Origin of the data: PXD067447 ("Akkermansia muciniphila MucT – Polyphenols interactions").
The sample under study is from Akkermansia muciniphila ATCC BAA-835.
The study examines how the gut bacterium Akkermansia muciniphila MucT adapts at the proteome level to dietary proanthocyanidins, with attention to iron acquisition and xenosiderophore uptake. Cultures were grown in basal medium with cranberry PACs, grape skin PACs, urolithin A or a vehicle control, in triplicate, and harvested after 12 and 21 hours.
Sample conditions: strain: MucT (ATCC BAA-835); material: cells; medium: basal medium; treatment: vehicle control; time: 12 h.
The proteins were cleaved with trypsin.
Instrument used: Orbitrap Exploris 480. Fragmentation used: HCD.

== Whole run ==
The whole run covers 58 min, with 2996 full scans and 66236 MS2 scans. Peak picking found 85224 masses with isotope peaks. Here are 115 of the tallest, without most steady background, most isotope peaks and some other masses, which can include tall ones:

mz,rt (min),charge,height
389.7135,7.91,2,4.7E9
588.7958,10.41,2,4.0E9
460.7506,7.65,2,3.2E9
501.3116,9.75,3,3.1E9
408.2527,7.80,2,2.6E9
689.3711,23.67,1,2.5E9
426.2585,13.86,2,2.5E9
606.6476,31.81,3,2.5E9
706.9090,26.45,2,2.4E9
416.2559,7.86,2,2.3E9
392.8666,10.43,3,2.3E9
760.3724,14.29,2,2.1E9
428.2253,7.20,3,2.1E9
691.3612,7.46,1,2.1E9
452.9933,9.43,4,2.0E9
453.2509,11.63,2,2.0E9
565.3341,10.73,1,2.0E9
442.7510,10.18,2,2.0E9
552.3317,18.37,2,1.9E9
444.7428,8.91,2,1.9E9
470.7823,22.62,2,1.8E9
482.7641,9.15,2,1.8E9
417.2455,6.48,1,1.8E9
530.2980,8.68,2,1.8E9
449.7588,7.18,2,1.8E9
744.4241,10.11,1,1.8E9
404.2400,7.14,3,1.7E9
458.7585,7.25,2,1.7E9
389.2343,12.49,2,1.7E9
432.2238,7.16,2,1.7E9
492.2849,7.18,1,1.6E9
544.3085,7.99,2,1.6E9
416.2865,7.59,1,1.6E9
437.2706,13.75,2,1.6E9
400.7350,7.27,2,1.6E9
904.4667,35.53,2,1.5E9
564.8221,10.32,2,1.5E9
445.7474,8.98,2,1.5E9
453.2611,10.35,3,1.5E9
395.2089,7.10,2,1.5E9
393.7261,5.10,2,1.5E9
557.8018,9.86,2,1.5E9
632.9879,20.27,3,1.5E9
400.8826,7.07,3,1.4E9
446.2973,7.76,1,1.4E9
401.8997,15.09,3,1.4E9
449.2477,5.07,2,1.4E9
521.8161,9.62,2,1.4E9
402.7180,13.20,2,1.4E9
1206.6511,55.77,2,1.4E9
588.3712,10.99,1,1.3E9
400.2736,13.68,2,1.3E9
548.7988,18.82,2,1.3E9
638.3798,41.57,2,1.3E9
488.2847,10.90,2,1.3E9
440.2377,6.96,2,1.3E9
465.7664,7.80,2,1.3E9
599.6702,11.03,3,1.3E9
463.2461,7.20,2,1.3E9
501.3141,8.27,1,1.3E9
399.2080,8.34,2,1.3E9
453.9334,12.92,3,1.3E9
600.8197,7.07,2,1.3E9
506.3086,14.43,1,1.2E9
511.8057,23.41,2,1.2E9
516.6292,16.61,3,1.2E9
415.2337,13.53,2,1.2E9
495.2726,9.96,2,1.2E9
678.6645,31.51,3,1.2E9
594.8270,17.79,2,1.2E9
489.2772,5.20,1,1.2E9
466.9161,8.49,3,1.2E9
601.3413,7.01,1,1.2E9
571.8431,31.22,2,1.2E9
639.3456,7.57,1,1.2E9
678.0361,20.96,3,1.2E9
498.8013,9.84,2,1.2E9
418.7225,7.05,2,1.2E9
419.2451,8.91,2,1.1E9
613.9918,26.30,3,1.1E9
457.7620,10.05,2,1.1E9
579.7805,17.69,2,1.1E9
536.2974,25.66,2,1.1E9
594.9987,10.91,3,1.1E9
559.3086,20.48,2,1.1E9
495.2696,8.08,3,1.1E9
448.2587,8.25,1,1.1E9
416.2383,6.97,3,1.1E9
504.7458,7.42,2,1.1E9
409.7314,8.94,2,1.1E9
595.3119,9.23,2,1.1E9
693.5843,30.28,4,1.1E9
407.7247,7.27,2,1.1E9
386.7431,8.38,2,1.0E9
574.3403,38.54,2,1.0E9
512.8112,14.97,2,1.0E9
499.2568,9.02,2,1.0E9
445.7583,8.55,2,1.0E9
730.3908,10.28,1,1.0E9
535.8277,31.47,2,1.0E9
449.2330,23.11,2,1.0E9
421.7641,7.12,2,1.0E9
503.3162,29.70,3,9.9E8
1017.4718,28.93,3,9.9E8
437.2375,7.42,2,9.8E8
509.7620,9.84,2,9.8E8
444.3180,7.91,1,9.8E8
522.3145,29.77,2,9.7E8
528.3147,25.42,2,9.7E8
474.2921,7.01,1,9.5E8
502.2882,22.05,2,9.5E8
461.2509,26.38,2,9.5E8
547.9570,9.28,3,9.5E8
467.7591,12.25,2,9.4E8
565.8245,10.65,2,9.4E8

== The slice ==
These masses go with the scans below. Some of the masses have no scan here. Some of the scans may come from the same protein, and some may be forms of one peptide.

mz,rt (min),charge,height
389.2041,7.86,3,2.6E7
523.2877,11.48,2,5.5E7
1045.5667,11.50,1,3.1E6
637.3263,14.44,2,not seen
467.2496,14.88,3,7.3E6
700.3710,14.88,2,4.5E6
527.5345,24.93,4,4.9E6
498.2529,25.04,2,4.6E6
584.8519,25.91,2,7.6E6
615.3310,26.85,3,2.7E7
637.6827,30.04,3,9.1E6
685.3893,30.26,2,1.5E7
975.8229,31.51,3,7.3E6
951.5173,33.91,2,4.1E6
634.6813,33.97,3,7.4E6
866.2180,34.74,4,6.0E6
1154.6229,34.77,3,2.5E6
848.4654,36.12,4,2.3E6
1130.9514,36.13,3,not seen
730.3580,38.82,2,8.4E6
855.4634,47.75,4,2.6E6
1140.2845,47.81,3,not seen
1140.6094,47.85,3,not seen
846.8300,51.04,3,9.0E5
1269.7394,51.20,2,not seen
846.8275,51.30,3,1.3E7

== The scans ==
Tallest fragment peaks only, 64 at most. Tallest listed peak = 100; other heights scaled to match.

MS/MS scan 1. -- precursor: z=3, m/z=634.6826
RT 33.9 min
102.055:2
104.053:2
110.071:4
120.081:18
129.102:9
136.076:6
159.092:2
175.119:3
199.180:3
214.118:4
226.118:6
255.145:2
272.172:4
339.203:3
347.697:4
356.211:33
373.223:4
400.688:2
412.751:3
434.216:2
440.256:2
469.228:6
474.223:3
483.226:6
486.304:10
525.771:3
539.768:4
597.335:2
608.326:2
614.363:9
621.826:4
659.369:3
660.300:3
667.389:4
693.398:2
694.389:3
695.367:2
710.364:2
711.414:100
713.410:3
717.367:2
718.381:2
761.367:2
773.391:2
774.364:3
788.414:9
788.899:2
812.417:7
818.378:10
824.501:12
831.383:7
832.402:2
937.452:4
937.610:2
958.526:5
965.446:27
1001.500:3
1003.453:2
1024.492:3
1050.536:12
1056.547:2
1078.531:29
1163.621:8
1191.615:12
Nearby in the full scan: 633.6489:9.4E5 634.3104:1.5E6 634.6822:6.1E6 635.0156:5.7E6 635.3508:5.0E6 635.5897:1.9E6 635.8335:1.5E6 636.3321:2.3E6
Interpretation: YRNPETGFLLPQLTPR (0.99)
Marked peaks:
711.414 y6
356.211 y6^2
1078.531 b9
965.446 b8
120.081 Imm-F
1191.615 b10
824.501 y7
1050.536 a9
818.378 b7
486.304 y4
614.363 y5
1163.621 a10
483.226 b8^2
226.118 int PQ
136.076 Imm-Y
272.172 y2
347.697 y6-NH3^2
539.768 b9^2
373.223 y3
937.452 a8
175.119 y1
694.389 y6-NH3
474.223 b8-H2O^2
412.751 y7^2
339.203 int LPQ
434.216 b3
102.055 Imm-E
400.688 b7-H2O^2
597.335 y5-NH3
693.398 y6-H2O
255.145 y2-NH3

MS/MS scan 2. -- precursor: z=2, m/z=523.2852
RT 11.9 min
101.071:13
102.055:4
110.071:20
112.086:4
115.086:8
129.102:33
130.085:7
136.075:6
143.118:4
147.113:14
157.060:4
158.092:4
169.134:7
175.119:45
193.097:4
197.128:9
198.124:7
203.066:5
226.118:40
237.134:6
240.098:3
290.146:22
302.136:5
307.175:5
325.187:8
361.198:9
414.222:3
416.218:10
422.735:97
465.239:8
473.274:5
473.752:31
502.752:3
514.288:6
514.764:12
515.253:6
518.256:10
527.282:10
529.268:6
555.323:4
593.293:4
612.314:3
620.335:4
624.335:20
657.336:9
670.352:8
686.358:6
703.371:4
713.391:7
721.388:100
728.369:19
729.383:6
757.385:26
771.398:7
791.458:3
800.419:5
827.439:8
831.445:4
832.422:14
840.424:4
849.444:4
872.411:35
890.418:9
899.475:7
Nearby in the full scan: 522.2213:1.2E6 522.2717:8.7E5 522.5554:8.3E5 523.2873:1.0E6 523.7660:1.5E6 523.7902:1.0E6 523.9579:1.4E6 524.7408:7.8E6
Interpretation: VPQPPPGPEK (0.90)
Marked peaks:
721.388 y7
129.102 y1-H2O
473.752 y9^2
624.335 y6
832.422 y8-NH3
147.113 y1
101.071 Imm-Q
527.282 y5
416.218 y8-H2O^2
197.128 b2
361.198 y7^2
465.239 y9-NH3^2
325.187 b3
130.085 y1-NH3
169.134 a2
514.288 p-H2O^2
307.175 b3-H2O
102.055 Imm-E
849.444 y8
703.371 y7-H2O

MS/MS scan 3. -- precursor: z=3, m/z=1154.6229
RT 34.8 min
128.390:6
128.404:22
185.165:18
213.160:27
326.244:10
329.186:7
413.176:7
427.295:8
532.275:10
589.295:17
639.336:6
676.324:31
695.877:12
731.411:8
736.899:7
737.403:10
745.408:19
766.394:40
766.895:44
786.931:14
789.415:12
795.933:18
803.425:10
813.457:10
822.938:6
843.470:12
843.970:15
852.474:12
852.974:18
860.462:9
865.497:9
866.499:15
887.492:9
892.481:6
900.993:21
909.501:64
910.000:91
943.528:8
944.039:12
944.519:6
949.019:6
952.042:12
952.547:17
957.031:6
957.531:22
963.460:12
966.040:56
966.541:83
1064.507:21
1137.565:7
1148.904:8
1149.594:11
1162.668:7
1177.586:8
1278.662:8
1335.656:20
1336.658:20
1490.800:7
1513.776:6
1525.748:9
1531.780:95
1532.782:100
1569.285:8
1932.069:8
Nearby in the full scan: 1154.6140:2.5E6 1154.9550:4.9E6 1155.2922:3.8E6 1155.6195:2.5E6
Interpretation: LVLTGADKHNLNNVTLNIPVGTLTC(+71.04)ISGPSGSGK (0.75)
Marked peaks:
1532.782 y16 isotope
1531.780 y16
910.000 b17^2 isotope
966.541 b18^2 isotope
909.501 b17^2
966.040 b18^2
766.895 y16^2 isotope
766.394 y16^2
676.324 y8
213.160 b2
957.531 b18-NH3^2
900.993 b17-NH3^2
1064.507 y11
1336.658 y14 isotope
1335.656 y14
745.408 b14^2
852.974 b16^2 isotope
185.165 a2
795.933 b15^2
589.295 y7
843.970 b16-NH3^2
786.931 b15-H2O^2
695.877 b13^2
852.474 b16^2
963.460 y10
843.470 b16-H2O^2
789.415 y9
326.244 b3
532.275 y6
737.403 b14-NH3^2 isotope
1177.586 y12
427.295 b4
1162.668 b11
736.899 b14-NH3^2
957.031 b18-H2O^2
822.938 y17^2
1513.776 y16-H2O

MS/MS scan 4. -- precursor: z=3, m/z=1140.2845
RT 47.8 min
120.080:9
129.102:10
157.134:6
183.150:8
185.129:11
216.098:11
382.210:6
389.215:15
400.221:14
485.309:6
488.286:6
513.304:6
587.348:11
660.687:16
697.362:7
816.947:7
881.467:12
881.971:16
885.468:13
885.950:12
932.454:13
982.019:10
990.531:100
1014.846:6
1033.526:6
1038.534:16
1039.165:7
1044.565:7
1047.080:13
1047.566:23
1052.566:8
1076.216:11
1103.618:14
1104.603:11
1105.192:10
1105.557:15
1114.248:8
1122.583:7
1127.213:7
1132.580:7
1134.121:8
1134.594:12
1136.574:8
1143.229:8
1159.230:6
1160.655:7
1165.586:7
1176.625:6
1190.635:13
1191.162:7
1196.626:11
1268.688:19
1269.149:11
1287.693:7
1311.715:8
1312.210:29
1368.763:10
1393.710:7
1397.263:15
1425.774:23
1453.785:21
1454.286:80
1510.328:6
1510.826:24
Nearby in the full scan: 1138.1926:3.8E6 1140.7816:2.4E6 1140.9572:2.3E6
Interpretation: LASQLGGGLSGVLYILDEPTAGLHPADTDRLLR (0.60)
Marked peaks:
1453.785 y28^2
881.971 y16^2 isotope
400.221 b4
881.467 y16^2
185.129 b2
1311.715 y24^2
816.947 y15^2
1176.625 y10-NH3
1510.328 y29^2
382.210 b4-H2O
513.304 b5
485.309 a5
157.134 a2

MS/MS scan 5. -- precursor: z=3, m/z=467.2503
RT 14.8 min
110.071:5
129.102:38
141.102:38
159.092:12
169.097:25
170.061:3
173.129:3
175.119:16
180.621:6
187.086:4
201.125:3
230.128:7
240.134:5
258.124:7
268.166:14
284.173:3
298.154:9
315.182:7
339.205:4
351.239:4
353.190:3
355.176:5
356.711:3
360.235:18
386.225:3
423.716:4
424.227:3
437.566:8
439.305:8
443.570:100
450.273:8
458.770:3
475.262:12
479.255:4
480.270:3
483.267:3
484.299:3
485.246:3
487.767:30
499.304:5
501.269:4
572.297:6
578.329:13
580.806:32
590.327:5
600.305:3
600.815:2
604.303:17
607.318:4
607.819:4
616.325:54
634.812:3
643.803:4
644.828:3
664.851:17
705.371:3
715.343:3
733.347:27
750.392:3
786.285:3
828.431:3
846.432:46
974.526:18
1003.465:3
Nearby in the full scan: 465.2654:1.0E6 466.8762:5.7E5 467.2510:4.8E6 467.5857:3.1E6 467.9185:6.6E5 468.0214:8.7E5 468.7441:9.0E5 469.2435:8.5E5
Interpretation: APAWKLEEDGKR (0.99)
Marked peaks:
443.570 y11^3
616.325 y10^2
846.432 y7
141.102 a2
580.806 y9^2
487.767 y8^2
733.347 y6
169.097 b2
974.526 y8
360.235 y3
604.303 y5
664.851 y11^2
175.119 y1
159.092 Imm-W
475.262 y4
258.124 int AW
315.182 int WK
230.128 int AW-CO
572.297 y9-NH3^2
180.621 y3^2
499.304 int AWKL
355.176 int PAW
240.134 b3
607.819 y10-H2O^2 isotope
423.716 y7^2
479.255 y8-NH3^2
607.318 y10-H2O^2
715.343 y6-H2O

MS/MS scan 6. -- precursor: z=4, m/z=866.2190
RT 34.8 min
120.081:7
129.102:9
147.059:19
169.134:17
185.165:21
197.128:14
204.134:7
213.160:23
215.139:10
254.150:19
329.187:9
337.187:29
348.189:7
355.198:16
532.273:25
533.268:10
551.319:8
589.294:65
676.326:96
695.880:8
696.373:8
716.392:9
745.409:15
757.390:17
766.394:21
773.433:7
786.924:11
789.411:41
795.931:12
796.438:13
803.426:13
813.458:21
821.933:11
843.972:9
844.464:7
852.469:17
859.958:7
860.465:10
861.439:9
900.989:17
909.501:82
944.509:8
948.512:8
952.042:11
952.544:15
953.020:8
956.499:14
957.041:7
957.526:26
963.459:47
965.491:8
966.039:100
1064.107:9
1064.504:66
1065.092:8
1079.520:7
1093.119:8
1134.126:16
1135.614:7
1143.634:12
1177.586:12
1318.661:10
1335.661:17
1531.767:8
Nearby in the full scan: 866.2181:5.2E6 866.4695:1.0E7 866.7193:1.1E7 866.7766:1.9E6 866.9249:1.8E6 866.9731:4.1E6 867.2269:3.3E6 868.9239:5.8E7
Interpretation: LVLTGADKHNLNNVTLNIPVGTLTC(+71.04)ISGPSGSGK (0.90)
Marked peaks:
966.039 b18^2
676.326 y8
909.501 b17^2
1064.504 y11
589.294 y7
963.459 y10
789.411 y9
957.526 b18-NH3^2
532.273 y6
213.160 b2
766.394 y16^2
185.165 a2
254.150 int PVG
757.390 y16-H2O^2
900.989 b17-NH3^2
852.469 b16^2
169.134 int PV-CO
1335.661 y14
1134.126 b22-H2O^2
355.198 int PVGT
745.409 b14^2
197.128 int PV
796.438 b15^2 isotope
795.931 b15^2
1177.586 y12
786.924 b15-H2O^2
215.139 int LT
129.102 y1-H2O
1064.107 b20^2
843.972 b16-NH3^2
1531.767 y16
695.880 b13^2
348.189 y4
957.041 b18-H2O^2
204.134 y2

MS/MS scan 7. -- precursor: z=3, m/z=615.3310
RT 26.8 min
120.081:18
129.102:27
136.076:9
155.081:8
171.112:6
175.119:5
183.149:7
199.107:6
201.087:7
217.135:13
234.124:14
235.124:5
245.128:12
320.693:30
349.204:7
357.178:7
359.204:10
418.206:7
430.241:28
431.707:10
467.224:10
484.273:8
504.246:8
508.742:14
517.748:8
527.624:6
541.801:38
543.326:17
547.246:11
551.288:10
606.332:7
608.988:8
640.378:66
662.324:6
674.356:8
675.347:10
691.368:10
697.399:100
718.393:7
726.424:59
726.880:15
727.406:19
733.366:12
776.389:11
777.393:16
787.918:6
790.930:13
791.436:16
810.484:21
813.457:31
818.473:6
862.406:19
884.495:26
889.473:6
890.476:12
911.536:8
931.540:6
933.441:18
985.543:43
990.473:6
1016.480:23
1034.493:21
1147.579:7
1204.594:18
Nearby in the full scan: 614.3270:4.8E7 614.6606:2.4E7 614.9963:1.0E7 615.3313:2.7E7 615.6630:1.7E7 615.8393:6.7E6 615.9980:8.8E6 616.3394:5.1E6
Interpretation: TQRFEAEATLGPLASPR (0.90)
Marked peaks:
697.399 y7
640.378 y6
320.693 y6^2
430.241 y4
1016.480 b9-H2O
1034.493 b9
810.484 y8
862.406 b7
120.081 Imm-F
933.441 b8
1204.594 b11
543.326 y5
508.742 b9-H2O^2
733.366 b6
359.204 y3
467.224 b8^2
431.707 b7^2
517.748 b9^2
911.536 y9
155.081 int GP
1147.579 b10
201.087 int EA
349.204 y7^2
171.112 int LG
662.324 b5
175.119 y1
Another precursor seems to contribute: NFKAEVYVLTKEEGGR (3+), giving y4 418.206, y5 547.246, y6 675.347, y7 776.389, y8 889.473

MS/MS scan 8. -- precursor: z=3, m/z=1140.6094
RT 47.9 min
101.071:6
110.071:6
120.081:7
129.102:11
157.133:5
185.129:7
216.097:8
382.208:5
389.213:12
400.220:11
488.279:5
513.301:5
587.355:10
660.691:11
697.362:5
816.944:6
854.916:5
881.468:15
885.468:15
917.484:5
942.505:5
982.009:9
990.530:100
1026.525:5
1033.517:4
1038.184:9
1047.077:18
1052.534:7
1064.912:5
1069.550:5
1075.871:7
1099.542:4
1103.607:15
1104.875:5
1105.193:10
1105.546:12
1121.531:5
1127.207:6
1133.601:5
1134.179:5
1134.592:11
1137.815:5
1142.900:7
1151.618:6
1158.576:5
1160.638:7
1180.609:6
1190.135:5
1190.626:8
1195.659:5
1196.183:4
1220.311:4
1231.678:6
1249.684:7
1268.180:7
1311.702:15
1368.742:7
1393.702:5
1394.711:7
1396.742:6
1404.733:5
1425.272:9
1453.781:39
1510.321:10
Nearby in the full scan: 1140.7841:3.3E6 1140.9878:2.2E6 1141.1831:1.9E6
Interpretation: LASQLGGGLSGVLYILDEPTAGLHPADTDRLLR via the M+1 peak (0.90)
Marked peaks:
1453.781 y28^2
1311.702 y24^2
881.468 y16^2
1134.592 p-NH3^3
400.220 b4
1510.321 y29^2
1425.272 y27^2
185.129 b2
1268.180 y23^2
816.944 y15^2
1396.742 y26^2
110.071 Imm-H
101.071 Imm-Q
942.505 y8-NH3
1133.601 y20^2
382.208 b4-H2O
513.301 b5
1190.135 y21^2
157.133 a2

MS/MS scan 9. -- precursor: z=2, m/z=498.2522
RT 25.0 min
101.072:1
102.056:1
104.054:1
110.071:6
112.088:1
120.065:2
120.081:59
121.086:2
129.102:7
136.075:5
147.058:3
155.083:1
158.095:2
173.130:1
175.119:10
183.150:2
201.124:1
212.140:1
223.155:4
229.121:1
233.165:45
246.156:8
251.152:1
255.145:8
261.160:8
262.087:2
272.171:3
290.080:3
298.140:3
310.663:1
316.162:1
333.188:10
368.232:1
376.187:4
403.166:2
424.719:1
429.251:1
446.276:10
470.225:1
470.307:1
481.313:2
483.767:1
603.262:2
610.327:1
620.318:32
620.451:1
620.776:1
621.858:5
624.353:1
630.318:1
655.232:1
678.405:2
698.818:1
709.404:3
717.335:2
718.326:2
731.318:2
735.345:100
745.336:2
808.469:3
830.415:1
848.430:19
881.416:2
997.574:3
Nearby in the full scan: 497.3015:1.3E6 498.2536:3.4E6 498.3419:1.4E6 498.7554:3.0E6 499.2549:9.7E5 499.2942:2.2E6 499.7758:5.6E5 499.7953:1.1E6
Interpretation: FLDC(+71.04)LSAR (0.90)
Marked peaks:
735.345 y6
120.081 Imm-F
233.165 a2
620.318 y5
848.430 y7
333.188 y3
446.276 y4
175.119 y1
246.156 y2
261.160 b2
376.187 b3
290.080 int DC(+71.04)
717.335 y6-H2O
121.086 Imm-F isotope
718.326 y6-NH3
262.087 int DC(+71.04)-CO
403.166 int LDC(+71.04)
158.095 y1-NH3
830.415 y7-H2O
316.162 y3-NH3
424.719 y7^2
229.121 int LD
310.663 y5^2
173.130 int LS-CO
201.124 int LS
112.088 Imm-R-NH3

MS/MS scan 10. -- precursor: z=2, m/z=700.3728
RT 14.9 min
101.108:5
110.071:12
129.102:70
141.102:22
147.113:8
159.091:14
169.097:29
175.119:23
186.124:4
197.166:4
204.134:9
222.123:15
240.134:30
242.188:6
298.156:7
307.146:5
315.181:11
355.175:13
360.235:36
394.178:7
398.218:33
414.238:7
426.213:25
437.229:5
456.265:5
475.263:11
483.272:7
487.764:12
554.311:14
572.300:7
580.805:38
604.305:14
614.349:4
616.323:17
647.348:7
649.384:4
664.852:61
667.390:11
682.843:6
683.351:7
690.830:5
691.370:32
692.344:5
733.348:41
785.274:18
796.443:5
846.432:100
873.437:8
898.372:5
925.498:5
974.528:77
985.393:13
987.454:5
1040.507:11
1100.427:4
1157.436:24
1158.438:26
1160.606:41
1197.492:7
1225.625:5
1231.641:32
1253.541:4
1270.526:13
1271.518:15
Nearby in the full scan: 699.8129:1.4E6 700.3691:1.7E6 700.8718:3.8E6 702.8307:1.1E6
Same neutral mass as scan 5, in a different charge state and at about the same time. The peaks in common include scan 5's y5, y6, y7, y8, y8^2, y9^2, y10^2 and y11^2.
Interpretation: APAWKLEEDGKR (0.99)
Marked peaks:
846.432 y7
974.528 y8
664.852 y11^2
733.348 y6
1160.606 y9
580.805 y9^2
360.235 y3
398.218 a4
1231.641 y10
691.370 p-H2O^2
240.134 b3
169.097 b2
426.213 b4
175.119 y1
141.102 a2
616.323 y10^2
222.123 b3-H2O
604.305 y5
159.091 Imm-W
554.311 b5
355.175 int PAW
487.764 y8^2
667.390 b6
1040.507 b9
315.181 int WK
475.263 y4
483.272 int PAWK
242.188 int KL
1225.625 b11
796.443 b7
101.108 Imm-K
186.124 int GK
649.384 b6-H2O

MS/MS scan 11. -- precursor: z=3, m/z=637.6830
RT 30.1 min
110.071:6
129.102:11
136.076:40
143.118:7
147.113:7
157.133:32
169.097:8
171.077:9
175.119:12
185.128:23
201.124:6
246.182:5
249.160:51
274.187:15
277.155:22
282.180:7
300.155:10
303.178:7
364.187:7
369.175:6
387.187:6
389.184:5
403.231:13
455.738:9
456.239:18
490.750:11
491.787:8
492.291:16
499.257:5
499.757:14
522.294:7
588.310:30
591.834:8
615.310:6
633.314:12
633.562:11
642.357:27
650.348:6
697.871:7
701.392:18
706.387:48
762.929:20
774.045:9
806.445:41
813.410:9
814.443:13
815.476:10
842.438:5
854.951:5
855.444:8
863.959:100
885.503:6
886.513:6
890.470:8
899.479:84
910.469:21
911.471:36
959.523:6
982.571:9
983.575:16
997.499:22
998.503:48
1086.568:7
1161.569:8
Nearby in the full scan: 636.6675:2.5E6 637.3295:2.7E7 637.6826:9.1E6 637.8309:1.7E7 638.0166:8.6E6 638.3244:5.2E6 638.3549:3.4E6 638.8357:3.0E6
Interpretation: IADSLQTALRINPDEVR (0.75); LADSLQTALRINPDEVR (0.20)
The I/L forms fit the peaks equally well.
Marked peaks under the best match:
863.959 y15^2
899.479 y16^2
706.387 y12^2
806.445 y14^2
157.133 a2
642.357 y11^2
185.128 b2
762.929 y13^2
274.187 y2
403.231 y3
175.119 y1
300.155 b3
890.470 y16-H2O^2
855.444 y15-NH3^2
591.834 y10^2
697.871 y12-NH3^2
387.187 b4
369.175 b4-H2O
615.310 y5
201.124 int SL
854.951 y15-H2O^2
842.438 y7

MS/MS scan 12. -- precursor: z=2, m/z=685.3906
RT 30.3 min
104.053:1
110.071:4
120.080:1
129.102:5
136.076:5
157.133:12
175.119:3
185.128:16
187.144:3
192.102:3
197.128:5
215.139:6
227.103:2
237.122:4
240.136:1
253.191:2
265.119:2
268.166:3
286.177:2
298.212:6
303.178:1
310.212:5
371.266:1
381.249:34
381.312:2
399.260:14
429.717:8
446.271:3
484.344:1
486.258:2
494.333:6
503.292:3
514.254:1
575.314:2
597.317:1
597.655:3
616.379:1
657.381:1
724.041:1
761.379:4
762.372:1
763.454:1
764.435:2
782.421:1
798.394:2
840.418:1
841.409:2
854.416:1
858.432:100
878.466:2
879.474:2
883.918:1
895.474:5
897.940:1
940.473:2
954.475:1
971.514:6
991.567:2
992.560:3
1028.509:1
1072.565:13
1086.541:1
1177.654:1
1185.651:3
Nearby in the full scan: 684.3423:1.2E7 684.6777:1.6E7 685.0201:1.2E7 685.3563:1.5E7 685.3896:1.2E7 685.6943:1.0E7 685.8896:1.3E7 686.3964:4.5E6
Interpretation: AIITIPGEEASIR (0.99)
Marked peaks:
858.432 y8
381.249 b4-H2O
185.128 b2
399.260 b4
1072.565 y10
157.133 a2
429.717 y8^2
971.514 y9
215.139 int IT
494.333 b5-H2O
298.212 b3
197.128 int IT-H2O
761.379 y7
1185.651 y11
268.166 int IPG
175.119 y1
446.271 y4
187.144 int IT-CO
575.314 y5
841.409 y8-NH3
486.258 y9^2
840.418 y8-H2O
371.266 a4
1177.654 b12-H2O

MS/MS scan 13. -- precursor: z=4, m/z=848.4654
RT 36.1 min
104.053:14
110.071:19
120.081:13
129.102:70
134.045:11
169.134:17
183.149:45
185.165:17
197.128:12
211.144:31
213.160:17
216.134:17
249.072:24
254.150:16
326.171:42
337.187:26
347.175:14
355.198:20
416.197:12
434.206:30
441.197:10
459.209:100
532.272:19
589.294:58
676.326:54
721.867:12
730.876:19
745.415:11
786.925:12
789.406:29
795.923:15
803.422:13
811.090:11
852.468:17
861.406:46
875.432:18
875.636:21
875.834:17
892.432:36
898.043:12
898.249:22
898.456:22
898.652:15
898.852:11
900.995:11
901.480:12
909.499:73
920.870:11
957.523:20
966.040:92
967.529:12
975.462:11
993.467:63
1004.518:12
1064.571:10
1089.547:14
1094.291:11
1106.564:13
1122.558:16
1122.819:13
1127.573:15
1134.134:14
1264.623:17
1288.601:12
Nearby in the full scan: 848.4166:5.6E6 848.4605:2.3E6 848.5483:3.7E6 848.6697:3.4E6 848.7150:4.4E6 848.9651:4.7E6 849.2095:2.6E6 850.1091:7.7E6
Against scan 6, this peptide measures about 71.01 Da lighter. Shared peaks include that scan's b14^2, b16^2, b17^2, b18^2, y6, y7, y8 and y9. Shifted by that mass, divided by the ion's charge: scan 6's y12 to 1106.564, y14 to 1264.623, y16^2 to 730.876.
Interpretation: LVLTGADKHNLNNVTLNIPVGTLTCISGPSGSGK (0.90)
Marked peaks:
966.040 b18^2
909.499 b17^2
129.102 y1-H2O
993.467 y11
589.294 y7
676.326 y8
183.149 int IP-CO
211.144 int IP
789.406 y9
957.523 b18-NH3^2
355.198 int PVGT
730.876 y16^2
532.272 y6
110.071 Imm-H
185.165 a2
169.134 int PV-CO
1264.623 y14
852.468 b16^2
213.160 b2
254.150 int PVG
1134.134 b22-H2O^2
1106.564 y12
197.128 int PV
786.925 b15-H2O^2
721.867 y16-H2O^2
745.415 b14^2
975.462 y11-H2O

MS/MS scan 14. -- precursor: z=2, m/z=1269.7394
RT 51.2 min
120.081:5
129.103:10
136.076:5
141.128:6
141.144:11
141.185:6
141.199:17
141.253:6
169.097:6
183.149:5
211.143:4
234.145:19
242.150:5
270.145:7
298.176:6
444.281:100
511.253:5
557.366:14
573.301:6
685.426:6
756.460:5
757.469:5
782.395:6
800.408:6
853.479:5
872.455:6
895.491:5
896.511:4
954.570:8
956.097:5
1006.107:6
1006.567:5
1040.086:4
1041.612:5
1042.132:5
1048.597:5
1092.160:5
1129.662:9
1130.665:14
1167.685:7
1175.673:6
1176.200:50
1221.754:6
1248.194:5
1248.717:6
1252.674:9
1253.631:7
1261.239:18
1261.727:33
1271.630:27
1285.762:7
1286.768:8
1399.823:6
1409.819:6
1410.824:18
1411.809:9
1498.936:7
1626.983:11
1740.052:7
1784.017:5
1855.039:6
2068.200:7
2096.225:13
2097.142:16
Interpretation: STPATATGLLQVLRPLYAQLPLSK (0.90)
Marked peaks:
444.281 y4
234.145 y2
557.366 y5
129.103 y1-H2O
1129.662 y10
1286.768 y11 isotope
1285.762 y11
270.145 int TPA
685.426 y6
1409.819 b14
298.176 int PLS
800.408 b9
573.301 int PLYAQ
511.253 b6-H2O
756.460 y7
895.491 b10-H2O
136.076 Imm-Y

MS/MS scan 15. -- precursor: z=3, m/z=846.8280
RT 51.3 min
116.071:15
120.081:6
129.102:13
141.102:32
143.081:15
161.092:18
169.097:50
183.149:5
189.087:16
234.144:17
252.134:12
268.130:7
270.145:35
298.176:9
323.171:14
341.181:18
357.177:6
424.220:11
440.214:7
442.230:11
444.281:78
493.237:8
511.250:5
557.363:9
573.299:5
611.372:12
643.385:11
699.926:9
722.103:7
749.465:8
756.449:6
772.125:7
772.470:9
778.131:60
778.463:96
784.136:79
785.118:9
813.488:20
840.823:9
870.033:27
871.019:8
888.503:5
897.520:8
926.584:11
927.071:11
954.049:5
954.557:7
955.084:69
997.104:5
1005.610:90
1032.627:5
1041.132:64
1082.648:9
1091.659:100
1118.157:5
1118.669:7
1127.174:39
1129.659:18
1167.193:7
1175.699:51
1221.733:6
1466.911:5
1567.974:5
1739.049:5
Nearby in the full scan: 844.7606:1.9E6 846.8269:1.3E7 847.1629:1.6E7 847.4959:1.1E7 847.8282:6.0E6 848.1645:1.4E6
Same neutral mass as scan 14, at another charge and at about the same time. Recurring here: that scan's y2, y4, y5, y7 and y10.
Interpretation: STPATATGLLQVLRPLYAQLPLSK (0.99)
Marked peaks:
1091.659 y20^2
1005.610 y18^2
784.136 y22^3
444.281 y4
955.084 y17^2
1041.132 y19^2
1175.699 y22^2
169.097 int PA
1127.174 y21^2
270.145 int TPA
141.102 int PA-CO
870.033 y15^2
813.488 y14^2
341.181 int PATA
1129.659 y10
161.092 a2
234.144 y2
189.087 b2
129.102 y1-H2O
252.134 int TPA-H2O
643.385 y11^2
442.230 int PATAT
926.584 y16^2
557.363 y5
1082.648 y20-H2O^2
699.926 y12^2
840.823 p-H2O^3
298.176 int PLS
749.465 y13^2
1118.669 y21-NH3^2
268.130 b3-H2O
1167.193 y22-NH3^2
440.214 b5-H2O
357.177 b4
756.449 y7
1739.049 y15
1032.627 y9
997.104 y18-NH3^2
573.299 int PLYAQ
511.250 b6-H2O
1118.157 y21-H2O^2

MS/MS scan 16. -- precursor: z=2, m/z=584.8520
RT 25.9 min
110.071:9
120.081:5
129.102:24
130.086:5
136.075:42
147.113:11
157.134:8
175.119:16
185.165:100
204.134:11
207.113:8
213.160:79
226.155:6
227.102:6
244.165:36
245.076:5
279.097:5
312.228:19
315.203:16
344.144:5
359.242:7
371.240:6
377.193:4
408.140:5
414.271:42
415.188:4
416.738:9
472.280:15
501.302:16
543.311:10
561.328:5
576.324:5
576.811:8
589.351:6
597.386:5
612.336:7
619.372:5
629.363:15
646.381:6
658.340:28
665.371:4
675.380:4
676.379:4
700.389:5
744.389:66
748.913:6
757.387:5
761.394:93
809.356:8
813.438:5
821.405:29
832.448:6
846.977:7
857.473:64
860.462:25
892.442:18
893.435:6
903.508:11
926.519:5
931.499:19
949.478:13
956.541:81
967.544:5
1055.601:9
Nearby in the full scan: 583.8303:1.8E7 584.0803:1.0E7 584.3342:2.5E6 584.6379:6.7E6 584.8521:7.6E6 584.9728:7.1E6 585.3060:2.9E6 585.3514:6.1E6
Interpretation: LVVIDQSPIGK (0.99)
Marked peaks:
185.165 a2
956.541 y9
213.160 b2
744.389 y7
857.473 y8
414.271 y4
129.102 y1-H2O
312.228 b3
501.302 y5
629.363 y6
147.113 y1
204.134 y2
1055.601 y10
612.336 y6-NH3
130.086 y1-NH3
Another precursor seems to contribute: GYRIVGDVAYDEVAPK (3+), giving y2 244.165, y3 315.203, b3 377.193, y5 543.311, y6 658.340, b7 761.394, y7 821.405, b8 860.462, y8 892.442, b9 931.499

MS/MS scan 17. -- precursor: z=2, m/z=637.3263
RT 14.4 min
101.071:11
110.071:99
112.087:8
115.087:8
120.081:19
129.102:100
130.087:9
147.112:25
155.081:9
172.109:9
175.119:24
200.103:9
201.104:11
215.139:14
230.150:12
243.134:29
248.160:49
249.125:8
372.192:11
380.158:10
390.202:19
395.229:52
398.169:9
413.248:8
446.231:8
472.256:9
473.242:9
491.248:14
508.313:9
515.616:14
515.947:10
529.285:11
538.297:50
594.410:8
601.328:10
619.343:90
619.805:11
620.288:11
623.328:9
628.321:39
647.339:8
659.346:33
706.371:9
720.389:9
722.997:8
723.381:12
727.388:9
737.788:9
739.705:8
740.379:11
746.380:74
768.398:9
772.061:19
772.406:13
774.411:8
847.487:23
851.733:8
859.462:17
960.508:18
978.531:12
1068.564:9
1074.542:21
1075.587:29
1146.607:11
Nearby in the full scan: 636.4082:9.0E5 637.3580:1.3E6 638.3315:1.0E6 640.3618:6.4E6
Interpretation: QANTLSGGELQR (0.99)
Marked peaks:
746.380 y7
628.321 p-H2O^2
659.346 y6
175.119 y1
1074.542 y10
960.508 y9
859.462 y8
101.071 a1
200.103 b2
172.109 a2
398.169 b4-NH3
112.087 Imm-R-NH3

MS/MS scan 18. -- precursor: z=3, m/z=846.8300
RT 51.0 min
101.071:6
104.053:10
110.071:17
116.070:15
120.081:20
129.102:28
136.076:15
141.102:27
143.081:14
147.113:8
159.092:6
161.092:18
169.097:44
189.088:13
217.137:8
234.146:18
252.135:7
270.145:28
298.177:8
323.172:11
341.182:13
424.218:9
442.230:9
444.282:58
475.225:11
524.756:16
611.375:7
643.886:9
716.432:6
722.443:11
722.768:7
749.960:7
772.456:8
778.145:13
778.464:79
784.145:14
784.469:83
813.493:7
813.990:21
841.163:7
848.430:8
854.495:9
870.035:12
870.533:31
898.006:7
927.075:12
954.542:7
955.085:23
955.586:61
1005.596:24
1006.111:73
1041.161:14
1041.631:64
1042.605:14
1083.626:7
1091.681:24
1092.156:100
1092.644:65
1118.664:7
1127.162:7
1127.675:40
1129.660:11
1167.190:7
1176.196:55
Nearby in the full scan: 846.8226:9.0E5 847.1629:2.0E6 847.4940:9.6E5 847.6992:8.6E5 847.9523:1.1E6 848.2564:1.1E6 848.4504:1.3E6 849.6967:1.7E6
Same neutral mass as scan 14, in a different charge state and at about the same time. The peaks in common include that scan's y2, y4 and y10.
Interpretation: STPATATGLLQVLRPLYAQLPLSK (0.90)
Marked peaks:
444.282 y4
129.102 y1-H2O
955.085 y17^2
161.092 a2
234.146 y2
136.076 Imm-Y
189.088 b2
870.035 y15^2
1129.660 y10
147.113 y1
813.493 y14^2
1127.162 y21^2
1167.190 y22-NH3^2
1118.664 y21-NH3^2
101.071 Imm-Q

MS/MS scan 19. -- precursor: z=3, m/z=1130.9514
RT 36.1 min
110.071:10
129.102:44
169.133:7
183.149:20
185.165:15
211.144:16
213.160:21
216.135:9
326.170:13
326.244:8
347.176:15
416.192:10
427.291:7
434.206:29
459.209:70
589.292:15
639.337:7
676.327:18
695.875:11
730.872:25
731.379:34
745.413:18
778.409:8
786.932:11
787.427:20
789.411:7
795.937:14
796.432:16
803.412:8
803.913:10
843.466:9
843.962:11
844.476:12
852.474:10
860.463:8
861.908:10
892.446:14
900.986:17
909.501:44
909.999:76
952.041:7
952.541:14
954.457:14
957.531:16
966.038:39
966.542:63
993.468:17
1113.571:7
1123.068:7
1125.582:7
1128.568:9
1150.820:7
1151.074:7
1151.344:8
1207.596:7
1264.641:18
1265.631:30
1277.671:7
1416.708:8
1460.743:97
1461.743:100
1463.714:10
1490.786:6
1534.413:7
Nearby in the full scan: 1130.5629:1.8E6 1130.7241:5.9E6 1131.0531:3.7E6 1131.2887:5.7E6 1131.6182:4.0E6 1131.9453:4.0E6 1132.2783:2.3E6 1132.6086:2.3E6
Same neutral mass as scan 13, at another charge and at about the same time. Shared peaks include scan 13's b17^2, b18^2, y7, y8, y9, y11, y14 and y16^2.
Interpretation: LVLTGADKHNLNNVTLNIPVGTLTCISGPSGSGK (0.90)
Marked peaks:
1461.743 y16 isotope
1460.743 y16
909.999 b17^2 isotope
966.542 b18^2 isotope
909.501 b17^2
129.102 y1-H2O
966.038 b18^2
731.379 y16^2 isotope
730.872 y16^2
213.160 b2
787.427 y17^2
676.327 y8
1264.641 y14
745.413 b14^2
900.986 y19^2
993.468 y11
957.531 b18-NH3^2
796.432 b15^2 isotope
589.292 y7
185.165 a2
795.937 b15^2
786.932 b15-H2O^2
695.875 b13^2
843.962 b16-NH3^2
110.071 Imm-H
852.474 b16^2
843.466 b16-H2O^2
326.244 b3
778.409 y17-H2O^2
789.411 y9
427.291 b4
1207.596 y13

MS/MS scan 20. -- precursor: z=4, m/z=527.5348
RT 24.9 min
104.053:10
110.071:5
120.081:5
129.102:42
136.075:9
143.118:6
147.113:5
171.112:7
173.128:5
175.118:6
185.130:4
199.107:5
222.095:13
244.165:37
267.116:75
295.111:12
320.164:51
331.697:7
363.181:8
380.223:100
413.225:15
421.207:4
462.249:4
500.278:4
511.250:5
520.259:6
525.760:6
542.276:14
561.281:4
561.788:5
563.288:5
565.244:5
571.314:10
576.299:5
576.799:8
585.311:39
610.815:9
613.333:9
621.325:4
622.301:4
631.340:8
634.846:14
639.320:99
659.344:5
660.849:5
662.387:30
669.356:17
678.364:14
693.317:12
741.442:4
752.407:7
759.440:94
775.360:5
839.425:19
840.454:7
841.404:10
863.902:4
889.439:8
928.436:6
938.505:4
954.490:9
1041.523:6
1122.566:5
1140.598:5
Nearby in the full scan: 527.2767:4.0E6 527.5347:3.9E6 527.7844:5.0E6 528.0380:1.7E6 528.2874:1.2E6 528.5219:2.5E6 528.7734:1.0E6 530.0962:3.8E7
Interpretation: KSPDRITEELVSLPEHTR (0.99)
Marked peaks:
639.320 y5
320.164 y5^2
585.311 b10^2
839.425 y7
669.356 b12-H2O^2
413.225 y3
678.364 b12^2
542.276 y4
634.846 b11^2
631.340 y16^3
576.799 b10-NH3^2
840.454 y14^2
752.407 y6
175.118 y1
520.259 b9-NH3^2
110.071 Imm-H
199.107 b2-NH3
576.299 b10-H2O^2
622.301 y5-NH3
938.505 y8

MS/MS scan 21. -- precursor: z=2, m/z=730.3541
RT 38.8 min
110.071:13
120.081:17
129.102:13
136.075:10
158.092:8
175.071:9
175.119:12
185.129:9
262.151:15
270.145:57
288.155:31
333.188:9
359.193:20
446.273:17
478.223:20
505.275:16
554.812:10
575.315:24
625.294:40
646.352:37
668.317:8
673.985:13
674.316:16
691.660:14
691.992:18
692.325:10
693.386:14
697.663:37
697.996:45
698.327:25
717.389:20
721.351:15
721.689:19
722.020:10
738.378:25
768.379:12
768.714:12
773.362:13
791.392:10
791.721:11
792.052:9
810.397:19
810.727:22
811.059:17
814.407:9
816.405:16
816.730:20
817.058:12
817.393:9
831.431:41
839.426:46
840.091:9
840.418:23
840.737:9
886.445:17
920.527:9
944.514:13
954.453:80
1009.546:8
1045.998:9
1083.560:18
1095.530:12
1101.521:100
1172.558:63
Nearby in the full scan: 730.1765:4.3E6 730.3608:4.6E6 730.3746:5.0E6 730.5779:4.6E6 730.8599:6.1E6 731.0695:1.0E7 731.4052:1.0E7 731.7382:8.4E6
Interpretation: SSLAFDTLFSESR (0.90)
Marked peaks:
1101.521 y9
954.453 y8
1172.558 y10
270.145 b3-H2O
839.426 y7
625.294 y5
288.155 b3
738.378 y6
359.193 b4
478.223 y4
120.081 Imm-F
721.351 p-H2O^2
262.151 y2
175.119 y1
175.071 b2
185.129 int LA
158.092 y1-NH3
Another precursor seems to contribute: LREEMNIPVFHDDQHGTAVISGAALLNAAELTGR (5+), giving y3 333.188, y4 446.273, y5 575.315, y6 646.352, y7 717.389, b6 773.362, y8 831.431, b7 886.445, y9 944.514

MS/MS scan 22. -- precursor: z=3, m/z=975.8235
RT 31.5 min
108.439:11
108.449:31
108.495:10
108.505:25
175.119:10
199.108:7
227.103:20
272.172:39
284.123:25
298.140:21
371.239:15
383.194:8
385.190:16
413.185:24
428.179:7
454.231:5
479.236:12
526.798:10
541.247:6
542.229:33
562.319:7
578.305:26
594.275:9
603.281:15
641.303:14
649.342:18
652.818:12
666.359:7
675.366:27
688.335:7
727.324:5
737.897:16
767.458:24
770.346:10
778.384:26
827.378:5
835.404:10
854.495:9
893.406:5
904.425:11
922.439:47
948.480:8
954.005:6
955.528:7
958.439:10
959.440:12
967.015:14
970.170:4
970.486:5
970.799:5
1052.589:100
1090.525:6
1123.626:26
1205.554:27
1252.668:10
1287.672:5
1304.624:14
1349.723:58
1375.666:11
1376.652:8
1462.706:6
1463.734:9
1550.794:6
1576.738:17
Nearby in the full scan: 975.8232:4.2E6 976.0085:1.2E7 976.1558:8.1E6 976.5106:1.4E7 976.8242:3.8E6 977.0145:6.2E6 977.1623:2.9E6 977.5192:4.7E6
Interpretation: HGGNIVAEGSPADVASNPEAPTSPWLVPR (0.99)
Marked peaks:
1052.589 y9
1349.723 y12
922.439 b10
272.172 y2
675.366 y12^2
1205.554 b13
1123.626 y10
578.305 b6
778.384 b8
284.123 int PAD
767.458 y6
298.140 int PEA
227.103 int PE
649.342 b7
1576.738 b17
371.239 y3
603.281 b13^2
1304.624 b14
479.236 b5
652.818 b14^2
904.425 b10-H2O
1375.666 b15
175.119 y1
835.404 b9
1252.668 y11
526.798 y9^2
854.495 y7
594.275 b13-H2O^2
383.194 int PADV
666.359 y12-H2O^2
688.335 b15^2
562.319 y10^2
199.108 int PT
955.528 y8
428.179 int SNPE
1462.706 b16
1550.794 y14
1090.525 b12
454.231 int PADVA
893.406 b19-NH3^2

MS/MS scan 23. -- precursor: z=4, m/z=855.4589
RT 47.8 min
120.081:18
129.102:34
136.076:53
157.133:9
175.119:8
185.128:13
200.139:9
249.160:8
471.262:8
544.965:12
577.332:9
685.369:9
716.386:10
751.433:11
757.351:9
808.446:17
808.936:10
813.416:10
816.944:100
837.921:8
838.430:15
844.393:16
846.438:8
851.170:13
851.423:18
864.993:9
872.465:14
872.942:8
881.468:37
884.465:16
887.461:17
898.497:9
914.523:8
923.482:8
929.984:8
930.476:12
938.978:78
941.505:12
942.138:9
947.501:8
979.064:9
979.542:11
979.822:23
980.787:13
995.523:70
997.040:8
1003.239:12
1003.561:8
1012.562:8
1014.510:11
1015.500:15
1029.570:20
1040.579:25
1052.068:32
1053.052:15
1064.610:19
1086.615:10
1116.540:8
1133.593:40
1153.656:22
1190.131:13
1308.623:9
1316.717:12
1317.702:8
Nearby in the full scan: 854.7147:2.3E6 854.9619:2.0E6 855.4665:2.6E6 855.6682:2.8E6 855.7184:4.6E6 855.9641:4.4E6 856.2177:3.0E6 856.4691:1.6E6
Interpretation: LASQLGGGLSGVLYILDEPTAGLHPADTDRLLR (0.90)
Marked peaks:
816.944 y15^2
938.978 y17^2
995.523 y18^2
136.076 Imm-Y
1133.593 y20^2
881.468 y16^2
1052.068 y19^2
1040.579 b12
1153.656 b13
872.465 y16-H2O^2
185.128 b2
1190.131 y21^2
544.965 y15^3
1316.717 b14
941.505 b11
157.133 a2
471.262 y8-H2O^2
175.119 y1

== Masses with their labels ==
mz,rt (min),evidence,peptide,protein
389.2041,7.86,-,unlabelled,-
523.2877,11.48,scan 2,VPQPPPGPEK,Lipoprotein (A0AAP8TAI8)
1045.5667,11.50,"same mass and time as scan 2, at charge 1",VPQPPPGPEK,Lipoprotein (A0AAP8TAI8)
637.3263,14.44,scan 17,QANTLSGGELQR,UvrABC system protein A (B2UL01)
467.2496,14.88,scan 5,APAWKLEEDGKR,UvrABC system protein A (B2UL01)
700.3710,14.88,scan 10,APAWKLEEDGKR,UvrABC system protein A (B2UL01)
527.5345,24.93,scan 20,KSPDRITEELVSLPEHTR,UvrABC system protein A (B2UL01)
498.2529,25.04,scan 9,FLDC(+71.04)LSAR,UvrABC system protein A (B2UL01)
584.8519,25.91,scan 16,LVVIDQSPIGK,UvrABC system protein A (B2UL01)
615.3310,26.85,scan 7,TQRFEAEATLGPLASPR,Lipoprotein (A0AAP8TAI8)
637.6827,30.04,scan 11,IADSLQTALRINPDEVR (I or L uncertain),UvrABC system protein A (B2UL01)
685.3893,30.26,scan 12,AIITIPGEEASIR,UvrABC system protein A (B2UL01)
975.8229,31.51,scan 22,HGGNIVAEGSPADVASNPEAPTSPWLVPR,UvrABC system protein A (B2UL01)
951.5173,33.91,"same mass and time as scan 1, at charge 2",YRNPETGFLLPQLTPR,UvrABC system protein A (B2UL01)
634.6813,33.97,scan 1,YRNPETGFLLPQLTPR,UvrABC system protein A (B2UL01)
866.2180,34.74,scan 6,LVLTGADKHNLNNVTLNIPVGTLTC(+71.04)ISGPSGSGK,UvrABC system protein A (B2UL01)
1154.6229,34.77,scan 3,LVLTGADKHNLNNVTLNIPVGTLTC(+71.04)ISGPSGSGK (uncertain),"UvrABC system protein A (B2UL01), if the peptide is right"
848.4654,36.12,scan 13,LVLTGADKHNLNNVTLNIPVGTLTCISGPSGSGK,UvrABC system protein A (B2UL01)
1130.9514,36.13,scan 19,LVLTGADKHNLNNVTLNIPVGTLTCISGPSGSGK,UvrABC system protein A (B2UL01)
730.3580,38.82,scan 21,SSLAFDTLFSESR,UvrABC system protein A (B2UL01)
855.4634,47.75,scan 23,LASQLGGGLSGVLYILDEPTAGLHPADTDRLLR,UvrABC system protein A (B2UL01)
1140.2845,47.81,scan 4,LASQLGGGLSGVLYILDEPTAGLHPADTDRLLR (uncertain),"UvrABC system protein A (B2UL01), if the peptide is right"
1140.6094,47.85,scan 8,LASQLGGGLSGVLYILDEPTAGLHPADTDRLLR via the M+1 peak,UvrABC system protein A (B2UL01)
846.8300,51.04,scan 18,STPATATGLLQVLRPLYAQLPLSK,UvrABC system protein A (B2UL01)
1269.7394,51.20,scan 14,STPATATGLLQVLRPLYAQLPLSK,UvrABC system protein A (B2UL01)
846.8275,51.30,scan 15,STPATATGLLQVLRPLYAQLPLSK,UvrABC system protein A (B2UL01)

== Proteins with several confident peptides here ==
- Scans 1, 5, 6, 8, 9, 10, 11, 12, 13, 14, 15, 16, 17, 18, 19, 20, 21, 22 and 23: 13 peptides of UvrABC system protein A (Amuc_1452, B2UL01). These scans cover residues 39-51, 54-61, 131-148, 218-247, 253-268, 376-387, 390-422, 504-537, 572-582, 586-609, 734-745 and 805-833 of its 833 residues. Scans 3 and 4 may belong here too.
- Scans 2 and 7: 2 peptides of Lipoprotein (CXU09_03270, A0AAP8TAI8). These scans cover residues 42-51 and 59-75 of its 76 residues.